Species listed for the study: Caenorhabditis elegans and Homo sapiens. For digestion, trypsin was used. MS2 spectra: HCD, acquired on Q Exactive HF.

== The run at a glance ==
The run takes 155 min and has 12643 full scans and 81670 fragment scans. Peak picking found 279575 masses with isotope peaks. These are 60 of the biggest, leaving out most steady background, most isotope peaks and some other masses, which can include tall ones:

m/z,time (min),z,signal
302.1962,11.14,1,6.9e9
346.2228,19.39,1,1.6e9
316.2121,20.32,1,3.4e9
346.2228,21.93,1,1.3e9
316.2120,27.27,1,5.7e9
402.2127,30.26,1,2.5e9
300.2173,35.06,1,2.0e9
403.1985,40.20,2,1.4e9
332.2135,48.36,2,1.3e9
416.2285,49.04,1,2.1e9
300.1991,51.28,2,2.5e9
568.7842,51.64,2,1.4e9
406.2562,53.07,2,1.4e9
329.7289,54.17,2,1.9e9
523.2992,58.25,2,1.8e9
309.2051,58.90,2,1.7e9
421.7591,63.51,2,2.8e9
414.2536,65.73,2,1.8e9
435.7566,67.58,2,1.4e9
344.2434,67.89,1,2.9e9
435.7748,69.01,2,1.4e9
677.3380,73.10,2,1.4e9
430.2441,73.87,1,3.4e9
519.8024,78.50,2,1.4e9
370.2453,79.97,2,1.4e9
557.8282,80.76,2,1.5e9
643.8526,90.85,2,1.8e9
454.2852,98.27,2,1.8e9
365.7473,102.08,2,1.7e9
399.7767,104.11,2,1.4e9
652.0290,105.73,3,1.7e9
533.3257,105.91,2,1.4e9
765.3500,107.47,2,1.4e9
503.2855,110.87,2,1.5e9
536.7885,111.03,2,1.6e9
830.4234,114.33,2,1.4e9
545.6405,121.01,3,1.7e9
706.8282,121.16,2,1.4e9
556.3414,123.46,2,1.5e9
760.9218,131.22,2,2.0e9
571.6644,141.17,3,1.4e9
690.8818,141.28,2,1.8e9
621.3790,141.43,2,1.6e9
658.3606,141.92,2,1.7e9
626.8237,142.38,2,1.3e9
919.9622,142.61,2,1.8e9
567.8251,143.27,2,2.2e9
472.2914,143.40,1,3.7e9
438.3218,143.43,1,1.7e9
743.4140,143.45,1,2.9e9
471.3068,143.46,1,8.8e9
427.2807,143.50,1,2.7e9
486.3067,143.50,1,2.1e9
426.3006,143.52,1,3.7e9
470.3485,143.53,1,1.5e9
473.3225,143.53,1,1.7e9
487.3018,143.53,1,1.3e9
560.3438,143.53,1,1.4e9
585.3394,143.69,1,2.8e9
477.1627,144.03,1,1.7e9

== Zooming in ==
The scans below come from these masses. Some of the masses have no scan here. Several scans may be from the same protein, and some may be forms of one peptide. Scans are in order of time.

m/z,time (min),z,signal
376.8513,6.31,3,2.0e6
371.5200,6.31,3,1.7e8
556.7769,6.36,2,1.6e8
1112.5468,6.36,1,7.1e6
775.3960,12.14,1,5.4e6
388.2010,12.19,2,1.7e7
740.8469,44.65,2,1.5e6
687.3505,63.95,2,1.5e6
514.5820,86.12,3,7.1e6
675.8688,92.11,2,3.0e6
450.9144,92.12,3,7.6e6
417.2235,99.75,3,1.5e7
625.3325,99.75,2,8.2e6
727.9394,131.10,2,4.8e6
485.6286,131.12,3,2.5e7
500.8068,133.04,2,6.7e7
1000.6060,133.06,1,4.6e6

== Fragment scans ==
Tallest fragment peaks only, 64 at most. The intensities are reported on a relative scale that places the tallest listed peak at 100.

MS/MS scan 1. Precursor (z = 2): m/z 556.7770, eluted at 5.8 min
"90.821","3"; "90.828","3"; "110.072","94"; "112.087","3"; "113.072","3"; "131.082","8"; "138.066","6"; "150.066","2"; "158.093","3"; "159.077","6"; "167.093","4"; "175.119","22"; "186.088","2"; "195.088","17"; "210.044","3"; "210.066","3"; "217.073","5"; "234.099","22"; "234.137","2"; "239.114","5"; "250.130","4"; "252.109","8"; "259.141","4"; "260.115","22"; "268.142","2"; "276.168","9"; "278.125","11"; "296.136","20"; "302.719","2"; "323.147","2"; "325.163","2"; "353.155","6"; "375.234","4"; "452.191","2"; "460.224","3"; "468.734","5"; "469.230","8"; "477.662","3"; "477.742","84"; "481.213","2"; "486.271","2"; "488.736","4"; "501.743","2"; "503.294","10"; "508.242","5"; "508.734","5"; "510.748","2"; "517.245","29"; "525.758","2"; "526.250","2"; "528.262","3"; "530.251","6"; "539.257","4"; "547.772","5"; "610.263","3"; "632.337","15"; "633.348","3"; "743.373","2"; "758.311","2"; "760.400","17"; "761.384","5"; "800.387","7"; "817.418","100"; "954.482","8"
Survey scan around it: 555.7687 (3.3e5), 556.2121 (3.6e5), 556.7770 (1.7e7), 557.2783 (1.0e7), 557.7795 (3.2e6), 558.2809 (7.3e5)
Interpreted peaks: 817.418 -> y7+, 110.072 -> imm. H, 477.742 -> y8++, 175.119 -> y1+, 296.136 -> b3+, 760.400 -> y6+, 195.088 -> int(HG), 632.337 -> y5+, 278.125 -> b3-H2O+, 503.294 -> y4+, 276.168 -> y2+, 131.082 -> a2+, 954.482 -> y8+, 469.230 -> y8-NH3++, 800.387 -> y7-NH3+, 353.155 -> b4+, 159.077 -> b2+, 239.114 -> int(TH), 468.734 -> y8-H2O++, 547.772 -> prec-H2O++, 259.141 -> y2-NH3+, 375.234 -> y3+, 167.093 -> int(HG-CO), 158.093 -> y1-NH3+, 610.263 -> b6+, 112.087 -> imm. R-NH3, 528.262 -> y9++, 268.142 -> a3+, 486.271 -> y4-NH3+, 325.163 -> a4+, 186.088 -> int(GQ), 743.373 -> y6-NH3+, 481.213 -> b5+, 452.191 -> int(HGQE), 323.147 -> int(HGQ)
Rank 1: GTHGQEQVTR, probability 0.99
Protein: Large ribosomal subunit protein eL24 (rpl-24, O01868)

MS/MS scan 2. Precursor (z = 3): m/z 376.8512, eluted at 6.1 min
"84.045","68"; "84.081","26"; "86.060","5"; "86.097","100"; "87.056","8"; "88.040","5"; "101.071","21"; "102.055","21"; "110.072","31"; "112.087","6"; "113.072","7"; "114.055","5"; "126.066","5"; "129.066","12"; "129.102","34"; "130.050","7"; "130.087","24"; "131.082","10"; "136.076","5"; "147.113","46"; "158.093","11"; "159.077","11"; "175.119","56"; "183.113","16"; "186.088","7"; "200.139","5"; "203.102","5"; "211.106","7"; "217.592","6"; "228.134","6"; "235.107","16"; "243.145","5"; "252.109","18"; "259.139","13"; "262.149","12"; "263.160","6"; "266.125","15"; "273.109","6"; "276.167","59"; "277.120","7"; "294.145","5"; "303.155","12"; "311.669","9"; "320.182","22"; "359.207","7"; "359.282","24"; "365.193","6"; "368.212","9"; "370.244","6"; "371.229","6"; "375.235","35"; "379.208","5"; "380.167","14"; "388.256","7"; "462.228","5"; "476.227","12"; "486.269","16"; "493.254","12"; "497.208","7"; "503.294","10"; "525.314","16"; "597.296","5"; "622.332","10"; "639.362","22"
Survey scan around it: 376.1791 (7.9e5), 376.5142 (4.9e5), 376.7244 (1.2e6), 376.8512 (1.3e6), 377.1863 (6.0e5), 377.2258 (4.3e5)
Against scan 1, the neutral mass is about 15.99 Da heavier. The peaks in common include scan 1's b2+, y1+, y2+, y3+ and y4+. Moved by the same mass: that scan's b5+ to 497.208.
Interpreted peaks: 84.045 -> imm. E-H2O, 276.167 -> y2+, 175.119 -> y1+, 375.235 -> y3+, 110.072 -> imm. H, 102.055 -> imm. E, 101.071 -> imm. Q, 486.269 -> y4-NH3+, 259.139 -> y2-NH3+, 158.093 -> y1-NH3+, 159.077 -> b2+, 131.082 -> a2+, 503.294 -> y4+, 497.208 -> b5+, 112.087 -> imm. R-NH3, 243.145 -> y4-H2O++
Rank 1: GTH[Oxidation]GQEQVTR, probability 0.70
Protein: Large ribosomal subunit protein eL24 (rpl-24, O01868), if the peptide is right

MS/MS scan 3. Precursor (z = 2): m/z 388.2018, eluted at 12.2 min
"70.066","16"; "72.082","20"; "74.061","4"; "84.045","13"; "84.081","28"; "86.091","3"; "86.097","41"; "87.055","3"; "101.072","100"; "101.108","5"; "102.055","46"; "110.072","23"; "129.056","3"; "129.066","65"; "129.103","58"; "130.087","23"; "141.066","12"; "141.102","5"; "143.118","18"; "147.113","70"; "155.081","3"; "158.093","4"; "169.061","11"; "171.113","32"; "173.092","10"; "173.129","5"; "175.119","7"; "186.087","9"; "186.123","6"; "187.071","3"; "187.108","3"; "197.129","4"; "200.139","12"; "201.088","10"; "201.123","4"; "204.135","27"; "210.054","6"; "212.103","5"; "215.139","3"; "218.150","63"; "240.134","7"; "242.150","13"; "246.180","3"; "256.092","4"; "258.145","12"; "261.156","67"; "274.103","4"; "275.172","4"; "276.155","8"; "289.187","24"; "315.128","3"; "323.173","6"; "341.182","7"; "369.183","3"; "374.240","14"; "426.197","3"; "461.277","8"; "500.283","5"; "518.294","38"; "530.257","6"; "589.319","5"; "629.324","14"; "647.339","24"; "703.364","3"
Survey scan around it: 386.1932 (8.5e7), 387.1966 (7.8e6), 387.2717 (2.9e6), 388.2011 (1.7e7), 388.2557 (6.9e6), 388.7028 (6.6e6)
Interpreted peaks: 101.072 -> a2+, 147.113 -> y1+, 261.156 -> y3+, 129.066 -> b2+, 129.103 -> y1-H2O+, 102.055 -> imm. E, 86.097 -> imm. L/I, 518.294 -> y6+, 171.113 -> int(LG), 84.081 -> imm. K-NH3, 204.135 -> y2+, 647.339 -> y7+, 130.087 -> y1-NH3+, 143.118 -> int(LG-CO), 629.324 -> y7-H2O+, 374.240 -> y4+, 84.045 -> imm. E-H2O, 258.145 -> int(GSL), 169.061 -> int(EG-H2O), 173.092 -> int(AE-CO), 201.088 -> int(AE), 461.277 -> y5+, 240.134 -> int(GSL-H2O), 186.123 -> y2-H2O+, 500.283 -> y6-H2O+, 173.129 -> int(SL-CO), 101.108 -> imm. K, 256.092 -> int(EGS-H2O), 201.123 -> int(SL), 274.103 -> int(EGS), 187.108 -> y2-NH3+, 315.128 -> b4+, 187.071 -> int(EG)
Rank 1: GAEGSLGGK, probability 0.99
Protein: Ground-like domain-containing protein (grd-10, O44471)

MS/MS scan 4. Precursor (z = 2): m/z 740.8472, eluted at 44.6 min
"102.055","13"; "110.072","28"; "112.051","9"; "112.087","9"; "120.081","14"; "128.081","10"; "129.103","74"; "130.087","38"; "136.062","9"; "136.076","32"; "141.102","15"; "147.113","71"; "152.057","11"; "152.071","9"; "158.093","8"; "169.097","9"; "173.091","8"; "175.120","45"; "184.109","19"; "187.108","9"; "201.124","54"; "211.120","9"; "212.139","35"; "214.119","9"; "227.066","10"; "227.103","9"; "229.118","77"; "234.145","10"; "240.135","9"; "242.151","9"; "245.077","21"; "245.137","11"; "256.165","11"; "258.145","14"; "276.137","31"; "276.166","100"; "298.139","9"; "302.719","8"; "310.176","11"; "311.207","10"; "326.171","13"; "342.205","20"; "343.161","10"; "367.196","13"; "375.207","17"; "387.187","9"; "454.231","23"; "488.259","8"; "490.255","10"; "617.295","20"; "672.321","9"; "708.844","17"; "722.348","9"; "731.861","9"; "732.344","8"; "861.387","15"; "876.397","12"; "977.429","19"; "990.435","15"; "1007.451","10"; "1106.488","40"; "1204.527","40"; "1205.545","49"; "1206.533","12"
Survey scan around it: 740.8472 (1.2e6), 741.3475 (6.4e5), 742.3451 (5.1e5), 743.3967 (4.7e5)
Interpreted peaks: 129.103 -> y1-H2O+, 147.113 -> y1+, 1205.545 -> y10+, 1106.488 -> y9+, 130.087 -> y1-NH3+, 212.139 -> b2-CH4SO+, 136.076 -> imm. Y, 276.137 -> b2+, 454.231 -> y4+, 617.295 -> y5+, 977.429 -> y8+, 708.844 -> prec-CH4SO++, 375.207 -> b3+, 367.196 -> y3+, 102.055 -> imm. E, 876.397 -> y7+, 310.176 -> y2+, 311.207 -> b3-CH4SO+, 732.344 -> prec-NH3++
Rank 1: M[Oxidation]KVETC[Carbamidomethyl]VYSGYK, probability 0.99
Protein: Large ribosomal subunit protein eL24 (rpl-24, O01868)

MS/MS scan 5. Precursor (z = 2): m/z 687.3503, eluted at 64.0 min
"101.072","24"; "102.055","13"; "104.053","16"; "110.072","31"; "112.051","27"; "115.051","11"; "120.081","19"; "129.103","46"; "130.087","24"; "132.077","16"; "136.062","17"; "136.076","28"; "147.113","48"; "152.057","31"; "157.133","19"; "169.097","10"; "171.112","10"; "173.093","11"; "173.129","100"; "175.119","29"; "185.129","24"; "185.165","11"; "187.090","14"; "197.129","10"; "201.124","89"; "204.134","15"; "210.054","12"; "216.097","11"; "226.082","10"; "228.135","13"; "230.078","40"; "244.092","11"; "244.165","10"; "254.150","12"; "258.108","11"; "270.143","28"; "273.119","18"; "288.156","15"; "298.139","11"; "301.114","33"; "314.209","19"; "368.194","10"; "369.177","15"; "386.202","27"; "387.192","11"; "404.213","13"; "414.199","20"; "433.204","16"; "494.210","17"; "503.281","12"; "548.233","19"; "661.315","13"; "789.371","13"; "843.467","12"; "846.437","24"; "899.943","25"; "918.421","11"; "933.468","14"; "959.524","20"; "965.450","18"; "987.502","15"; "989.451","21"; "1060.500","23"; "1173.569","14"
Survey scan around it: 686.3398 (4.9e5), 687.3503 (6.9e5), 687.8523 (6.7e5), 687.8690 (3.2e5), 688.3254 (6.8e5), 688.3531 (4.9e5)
Interpreted peaks: 173.129 -> a2+, 201.124 -> b2+, 147.113 -> y1+, 129.103 -> y1-H2O+, 101.072 -> imm. Q, 130.087 -> y1-NH3+, 1060.500 -> y10+, 989.451 -> y9+, 314.209 -> b3+, 548.233 -> y5+, 433.204 -> y4+, 204.134 -> y2+, 1173.569 -> y11+, 102.055 -> imm. E, 661.315 -> y6+, 789.371 -> y7+, 918.421 -> y8+
Rank 1: TVLAAEQIDNDGK, probability 0.99
Protein: leucine--tRNA ligase (lars-2, Q23511)

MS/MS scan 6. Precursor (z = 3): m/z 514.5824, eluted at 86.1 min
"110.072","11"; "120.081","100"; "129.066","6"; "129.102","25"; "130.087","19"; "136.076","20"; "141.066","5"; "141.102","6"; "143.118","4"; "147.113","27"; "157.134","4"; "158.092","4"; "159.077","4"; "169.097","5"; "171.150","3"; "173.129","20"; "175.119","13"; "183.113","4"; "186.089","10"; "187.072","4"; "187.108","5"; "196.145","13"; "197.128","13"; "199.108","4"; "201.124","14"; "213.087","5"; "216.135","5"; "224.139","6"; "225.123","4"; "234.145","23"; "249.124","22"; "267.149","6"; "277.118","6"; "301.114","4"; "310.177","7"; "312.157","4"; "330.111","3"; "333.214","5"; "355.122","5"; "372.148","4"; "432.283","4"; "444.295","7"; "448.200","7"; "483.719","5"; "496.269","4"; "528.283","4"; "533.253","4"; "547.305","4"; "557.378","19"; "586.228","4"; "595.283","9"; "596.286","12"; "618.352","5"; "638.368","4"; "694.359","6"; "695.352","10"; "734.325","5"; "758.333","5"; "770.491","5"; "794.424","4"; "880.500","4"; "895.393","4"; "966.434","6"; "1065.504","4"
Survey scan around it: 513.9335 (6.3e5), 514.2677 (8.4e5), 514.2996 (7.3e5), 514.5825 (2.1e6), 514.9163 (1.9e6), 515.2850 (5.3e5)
Interpreted peaks: 120.081 -> imm. F, 147.113 -> y1+, 129.102 -> y1-H2O+, 249.124 -> a2+, 136.076 -> imm. Y, 173.129 -> int(TV-CO), 130.087 -> y1-NH3+, 201.124 -> int(TV), 110.072 -> imm. H, 448.200 -> y7++, 310.177 -> y2+, 966.434 -> y8+, 277.118 -> b2+, 483.719 -> y8++, 758.333 -> y6+, 895.393 -> y7+, 1065.504 -> y9+, 183.113 -> int(TV-H2O), 528.283 -> y4+, 533.253 -> y9++
Rank 1: FETVVAHDDFAYK, probability 0.99
Protein: Ground-like domain-containing protein (grd-10, O44471)

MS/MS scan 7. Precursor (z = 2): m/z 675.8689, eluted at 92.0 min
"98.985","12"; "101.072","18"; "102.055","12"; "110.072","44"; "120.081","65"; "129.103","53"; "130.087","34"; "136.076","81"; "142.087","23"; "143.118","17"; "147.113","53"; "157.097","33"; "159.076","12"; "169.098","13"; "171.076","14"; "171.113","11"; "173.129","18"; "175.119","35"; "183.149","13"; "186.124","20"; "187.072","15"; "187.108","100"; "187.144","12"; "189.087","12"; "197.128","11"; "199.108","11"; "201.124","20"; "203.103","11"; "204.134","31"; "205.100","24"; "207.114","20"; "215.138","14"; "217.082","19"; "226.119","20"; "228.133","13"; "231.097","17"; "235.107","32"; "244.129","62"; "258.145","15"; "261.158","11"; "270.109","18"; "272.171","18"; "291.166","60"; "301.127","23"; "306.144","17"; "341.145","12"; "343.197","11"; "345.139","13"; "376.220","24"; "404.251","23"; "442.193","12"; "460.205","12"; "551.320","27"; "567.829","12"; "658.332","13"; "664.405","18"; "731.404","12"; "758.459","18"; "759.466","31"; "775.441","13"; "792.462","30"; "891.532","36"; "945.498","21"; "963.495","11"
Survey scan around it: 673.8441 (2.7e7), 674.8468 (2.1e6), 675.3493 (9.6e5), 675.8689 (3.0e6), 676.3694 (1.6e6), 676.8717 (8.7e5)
Interpreted peaks: 187.108 -> y2-NH3+, 120.081 -> imm. F, 291.166 -> y3+, 129.103 -> y1-H2O+, 147.113 -> y1+, 891.532 -> y8+, 130.087 -> y1-NH3+, 204.134 -> y2+, 792.462 -> y7+, 551.320 -> y5+, 404.251 -> y4+, 186.124 -> y2-H2O+, 217.082 -> b2+, 101.072 -> imm. Q, 664.405 -> y6+, 258.145 -> int(LSG), 775.441 -> y7-NH3+, 567.829 -> y10++, 442.193 -> b4-H2O+, 189.087 -> a2+, 460.205 -> b4+, 343.197 -> int(GK[Carboxymethyl]V)
Rank 1: TDGK[Carboxymethyl]VQIFLSGK, probability 0.75
Protein: Large ribosomal subunit protein eL24 (rpl-24, O01868), if the peptide is right

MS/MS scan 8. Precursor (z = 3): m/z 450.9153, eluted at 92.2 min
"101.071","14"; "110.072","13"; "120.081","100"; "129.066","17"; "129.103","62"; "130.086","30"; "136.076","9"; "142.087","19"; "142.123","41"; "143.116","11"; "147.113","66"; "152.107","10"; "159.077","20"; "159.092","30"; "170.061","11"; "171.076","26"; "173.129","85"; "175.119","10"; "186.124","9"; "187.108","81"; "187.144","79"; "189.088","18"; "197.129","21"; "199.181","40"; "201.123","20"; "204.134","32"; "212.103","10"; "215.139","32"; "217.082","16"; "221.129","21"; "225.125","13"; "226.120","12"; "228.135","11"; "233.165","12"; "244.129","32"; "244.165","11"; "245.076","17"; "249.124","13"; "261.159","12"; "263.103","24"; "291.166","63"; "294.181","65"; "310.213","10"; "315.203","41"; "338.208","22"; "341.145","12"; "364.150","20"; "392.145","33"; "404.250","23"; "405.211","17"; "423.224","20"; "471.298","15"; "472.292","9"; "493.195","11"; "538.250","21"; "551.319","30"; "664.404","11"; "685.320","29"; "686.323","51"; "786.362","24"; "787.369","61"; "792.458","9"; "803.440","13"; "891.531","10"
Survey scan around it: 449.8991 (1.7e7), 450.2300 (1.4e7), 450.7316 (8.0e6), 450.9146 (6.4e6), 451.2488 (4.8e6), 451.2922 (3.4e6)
Interpreted peaks: 120.081 -> imm. F, 187.108 -> y2-NH3+, 147.113 -> y1+, 291.166 -> y3+, 129.103 -> y1-H2O+, 204.134 -> y2+, 551.319 -> y5+, 130.086 -> y1-NH3+, 404.250 -> y4+, 189.088 -> a2+, 405.211 -> int(FLSG), 217.082 -> b2+, 101.071 -> imm. Q, 664.404 -> y6+, 891.531 -> y8+, 792.458 -> y7+, 186.124 -> y2-H2O+
Rank 1: TDGK[Carboxymethyl]VQIFLSGK, probability 0.75
Protein: Large ribosomal subunit protein eL24 (rpl-24, O01868), if the peptide is right

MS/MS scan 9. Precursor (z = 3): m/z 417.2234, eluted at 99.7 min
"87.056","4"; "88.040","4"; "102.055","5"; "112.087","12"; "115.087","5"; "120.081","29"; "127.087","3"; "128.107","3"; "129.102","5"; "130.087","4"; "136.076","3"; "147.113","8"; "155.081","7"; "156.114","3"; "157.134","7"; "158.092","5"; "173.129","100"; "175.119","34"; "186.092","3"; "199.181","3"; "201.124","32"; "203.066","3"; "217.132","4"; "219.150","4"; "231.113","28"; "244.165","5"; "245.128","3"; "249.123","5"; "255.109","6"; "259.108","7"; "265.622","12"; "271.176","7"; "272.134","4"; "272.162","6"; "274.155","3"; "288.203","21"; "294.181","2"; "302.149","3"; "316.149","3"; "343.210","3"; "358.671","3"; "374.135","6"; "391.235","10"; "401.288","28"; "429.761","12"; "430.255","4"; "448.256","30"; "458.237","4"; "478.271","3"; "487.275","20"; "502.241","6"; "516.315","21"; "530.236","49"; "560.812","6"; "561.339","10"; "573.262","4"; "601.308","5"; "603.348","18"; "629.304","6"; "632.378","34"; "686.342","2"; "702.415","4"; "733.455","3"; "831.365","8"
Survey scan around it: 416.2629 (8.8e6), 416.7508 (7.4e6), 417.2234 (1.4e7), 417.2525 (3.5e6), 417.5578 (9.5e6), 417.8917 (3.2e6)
Interpreted peaks: 530.236 -> b4-H2O+, 175.119 -> y1+, 120.081 -> imm. F, 401.288 -> y3+, 288.203 -> y2+, 516.315 -> y4+, 487.275 -> y8++, 603.348 -> y5+, 112.087 -> imm. R-NH3, 265.622 -> b4-H2O++, 429.761 -> y7++, 831.365 -> b7-H2O+, 271.176 -> y2-NH3+, 259.108 -> b2-H2O+, 560.812 -> y9++, 374.135 -> b3-H2O+, 629.304 -> b5-H2O+, 158.092 -> y1-NH3+, 249.123 -> a2+, 102.055 -> a1+, 88.040 -> imm. D, 458.237 -> int(DRVS), 702.415 -> y6+, 272.134 -> int(DR), 358.671 -> b6-H2O++, 343.210 -> int(RVS), 478.271 -> y8-H2O++, 316.149 -> int(SDL), 203.066 -> int(SD)
Rank 1: EFDRVSDLLR, probability 0.99
Protein: Endoplasmic reticulum transmembrane protein (4D656, G5EBI0)

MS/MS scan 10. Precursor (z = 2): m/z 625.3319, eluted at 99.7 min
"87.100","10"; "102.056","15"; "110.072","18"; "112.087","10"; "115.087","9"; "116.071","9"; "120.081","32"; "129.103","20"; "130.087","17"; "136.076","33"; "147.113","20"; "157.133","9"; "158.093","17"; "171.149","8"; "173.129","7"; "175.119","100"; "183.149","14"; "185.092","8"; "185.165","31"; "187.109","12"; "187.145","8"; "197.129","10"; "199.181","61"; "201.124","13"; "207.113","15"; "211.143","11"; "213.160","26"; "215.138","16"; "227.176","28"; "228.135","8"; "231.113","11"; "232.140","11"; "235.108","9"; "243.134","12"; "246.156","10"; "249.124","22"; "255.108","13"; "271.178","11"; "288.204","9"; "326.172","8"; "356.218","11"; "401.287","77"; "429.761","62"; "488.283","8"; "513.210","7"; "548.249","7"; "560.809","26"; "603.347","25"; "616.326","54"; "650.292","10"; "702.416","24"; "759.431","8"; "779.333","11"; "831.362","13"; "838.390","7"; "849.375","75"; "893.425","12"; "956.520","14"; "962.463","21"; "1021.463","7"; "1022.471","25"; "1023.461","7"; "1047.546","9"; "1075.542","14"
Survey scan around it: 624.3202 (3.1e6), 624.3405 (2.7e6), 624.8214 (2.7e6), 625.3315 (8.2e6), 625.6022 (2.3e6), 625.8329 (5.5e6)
Same neutral mass as scan 9, at another charge and at about the same time. The peaks in common include that scan's y1+, y2+, y3+, y5+, y6+, y7++ and y9++.
Interpreted peaks: 175.119 -> y1+, 401.287 -> y3+, 849.375 -> b7+, 429.761 -> y7++, 199.181 -> int(LL-CO), 616.326 -> prec-H2O++, 120.081 -> imm. F, 227.176 -> int(LL), 560.809 -> y9++, 603.347 -> y5+, 702.416 -> y6+, 249.124 -> a2+, 962.463 -> b8+, 158.093 -> y1-NH3+, 102.056 -> a1+, 956.520 -> y8-NH3+, 1075.542 -> b9+, 831.362 -> b7-H2O+, 187.109 -> int(VS), 271.178 -> y2-NH3+, 112.087 -> imm. R-NH3, 1047.546 -> a9+, 288.204 -> y2+, 548.249 -> b4+
Rank 1: EFDRVSDLLR, probability 0.99
Protein: Endoplasmic reticulum transmembrane protein (4D656, G5EBI0)

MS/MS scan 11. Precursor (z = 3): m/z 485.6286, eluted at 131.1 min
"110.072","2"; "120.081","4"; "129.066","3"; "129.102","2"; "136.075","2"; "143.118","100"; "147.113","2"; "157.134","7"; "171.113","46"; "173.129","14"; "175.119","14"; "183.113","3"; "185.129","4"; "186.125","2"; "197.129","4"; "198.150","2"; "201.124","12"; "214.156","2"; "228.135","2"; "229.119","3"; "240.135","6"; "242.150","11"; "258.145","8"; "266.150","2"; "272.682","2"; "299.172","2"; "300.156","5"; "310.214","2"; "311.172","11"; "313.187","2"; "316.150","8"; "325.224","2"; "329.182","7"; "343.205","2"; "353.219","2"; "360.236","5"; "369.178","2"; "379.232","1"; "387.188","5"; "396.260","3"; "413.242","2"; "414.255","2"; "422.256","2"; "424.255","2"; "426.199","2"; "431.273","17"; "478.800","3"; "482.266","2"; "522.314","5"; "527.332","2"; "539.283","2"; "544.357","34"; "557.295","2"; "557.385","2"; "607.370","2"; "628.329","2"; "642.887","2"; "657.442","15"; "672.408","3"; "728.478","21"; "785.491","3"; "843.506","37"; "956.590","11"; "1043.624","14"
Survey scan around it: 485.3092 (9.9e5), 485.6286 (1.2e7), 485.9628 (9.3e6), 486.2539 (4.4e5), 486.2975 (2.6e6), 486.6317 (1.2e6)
Interpreted peaks: 143.118 -> a2+, 171.113 -> b2+, 843.506 -> y7+, 544.357 -> y4+, 728.478 -> y6+, 431.273 -> y3+, 657.442 -> y5+, 173.129 -> int(LS-CO), 175.119 -> y1+, 1043.624 -> y9+, 201.124 -> int(LS), 242.150 -> b3+, 956.590 -> y8+, 316.150 -> int(SLD), 258.145 -> int(GLS), 329.182 -> int(AGLS), 157.134 -> int(AI-CO), 240.135 -> int(GLS-H2O), 522.314 -> y9++, 360.236 -> y2+, 387.188 -> int(SLDA), 300.156 -> int(LDA), 185.129 -> int(AI), 478.800 -> y8++, 229.119 -> int(LD), 129.066 -> int(AG), 183.113 -> int(LS-H2O), 272.682 -> y4++, 527.332 -> y4-NH3+, 607.370 -> y11++, 299.172 -> b4+, 228.135 -> int(VAG), 422.256 -> y7++, 413.242 -> int(LDAI), 214.156 -> a3+, 642.887 -> y12++
Rank 1: AVAGLSLDAILAK[Carbamidomethyl]R, probability 0.90
Protein: Large ribosomal subunit protein eL24 (rpl-24, O01868)

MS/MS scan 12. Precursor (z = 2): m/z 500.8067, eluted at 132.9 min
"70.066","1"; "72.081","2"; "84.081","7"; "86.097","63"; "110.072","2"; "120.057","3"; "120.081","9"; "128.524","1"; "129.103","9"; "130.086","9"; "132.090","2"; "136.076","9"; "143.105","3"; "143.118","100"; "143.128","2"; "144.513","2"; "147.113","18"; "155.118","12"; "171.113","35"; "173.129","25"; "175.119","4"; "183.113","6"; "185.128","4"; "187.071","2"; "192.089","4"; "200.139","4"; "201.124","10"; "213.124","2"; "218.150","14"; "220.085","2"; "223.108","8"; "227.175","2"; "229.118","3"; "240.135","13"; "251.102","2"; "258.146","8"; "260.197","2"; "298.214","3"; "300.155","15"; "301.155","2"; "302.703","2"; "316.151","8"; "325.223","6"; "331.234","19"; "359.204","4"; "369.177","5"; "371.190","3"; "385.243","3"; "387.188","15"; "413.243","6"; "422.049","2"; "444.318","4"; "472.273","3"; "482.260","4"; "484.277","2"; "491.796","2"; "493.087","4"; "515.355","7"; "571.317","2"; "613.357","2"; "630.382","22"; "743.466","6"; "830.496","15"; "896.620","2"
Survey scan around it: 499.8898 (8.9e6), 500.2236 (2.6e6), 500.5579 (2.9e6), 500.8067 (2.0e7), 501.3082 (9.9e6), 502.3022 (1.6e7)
Interpreted peaks: 143.118 -> a2+, 86.097 -> imm. L/I, 171.113 -> b2+, 630.382 -> y6+, 331.234 -> y3+, 147.113 -> y1+, 387.188 -> int(SLDA), 830.496 -> y8+, 300.155 -> int(LDA), 218.150 -> y2+, 240.135 -> b3-H2O+, 201.124 -> y2-NH3+, 129.103 -> y1-H2O+, 130.086 -> y1-NH3+, 258.146 -> b3+, 316.151 -> int(SLD), 515.355 -> y5+, 84.081 -> imm. K-NH3, 743.466 -> y7+, 185.128 -> int(AI), 444.318 -> y4+, 200.139 -> y2-H2O+, 298.214 -> int(AIL), 229.118 -> int(LD), 613.357 -> y6-NH3+, 187.071 -> int(DA), 227.175 -> int(IL), 491.796 -> prec-H2O++
Rank 1: GLSLDAILAK, probability 0.99
Protein: Large ribosomal subunit protein eL24 (rpl-24, O01868)

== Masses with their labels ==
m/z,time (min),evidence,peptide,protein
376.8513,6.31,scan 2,GTH[Oxidation]GQEQVTR (uncertain),"rpl-24, if the peptide is right"
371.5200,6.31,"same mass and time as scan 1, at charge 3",GTHGQEQVTR,rpl-24
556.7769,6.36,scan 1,GTHGQEQVTR,rpl-24
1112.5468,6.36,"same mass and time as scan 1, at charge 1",GTHGQEQVTR,rpl-24
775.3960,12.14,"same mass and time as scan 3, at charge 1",GAEGSLGGK,grd-10
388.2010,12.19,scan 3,GAEGSLGGK,grd-10
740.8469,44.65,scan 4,M[Oxidation]KVETC[Carbamidomethyl]VYSGYK,rpl-24
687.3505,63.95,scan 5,TVLAAEQIDNDGK,lars-2
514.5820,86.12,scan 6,FETVVAHDDFAYK,grd-10
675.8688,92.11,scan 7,TDGK[Carboxymethyl]VQIFLSGK (uncertain),"rpl-24, if the peptide is right"
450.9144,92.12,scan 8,TDGK[Carboxymethyl]VQIFLSGK (uncertain),"rpl-24, if the peptide is right"
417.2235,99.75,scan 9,EFDRVSDLLR,4D656
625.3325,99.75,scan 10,EFDRVSDLLR,4D656
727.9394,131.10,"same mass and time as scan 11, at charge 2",AVAGLSLDAILAK[Carbamidomethyl]R,rpl-24
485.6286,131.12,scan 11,AVAGLSLDAILAK[Carbamidomethyl]R,rpl-24
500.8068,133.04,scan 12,GLSLDAILAK,rpl-24
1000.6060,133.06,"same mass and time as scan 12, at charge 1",GLSLDAILAK,rpl-24

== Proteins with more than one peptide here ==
- Scans 1, 4, 11 and 12: 4 peptides of Large ribosomal subunit protein eL24 (rpl-24, O01868). These scans cover residues 1-12, 62-71 and 84-97 of its 159 residues. Scans 2, 7 and 8 may belong here too.
- Scans 3 and 6: 2 peptides of Ground-like domain-containing protein (grd-10, O44471). These scans cover residues 58-79 of its 102 residues.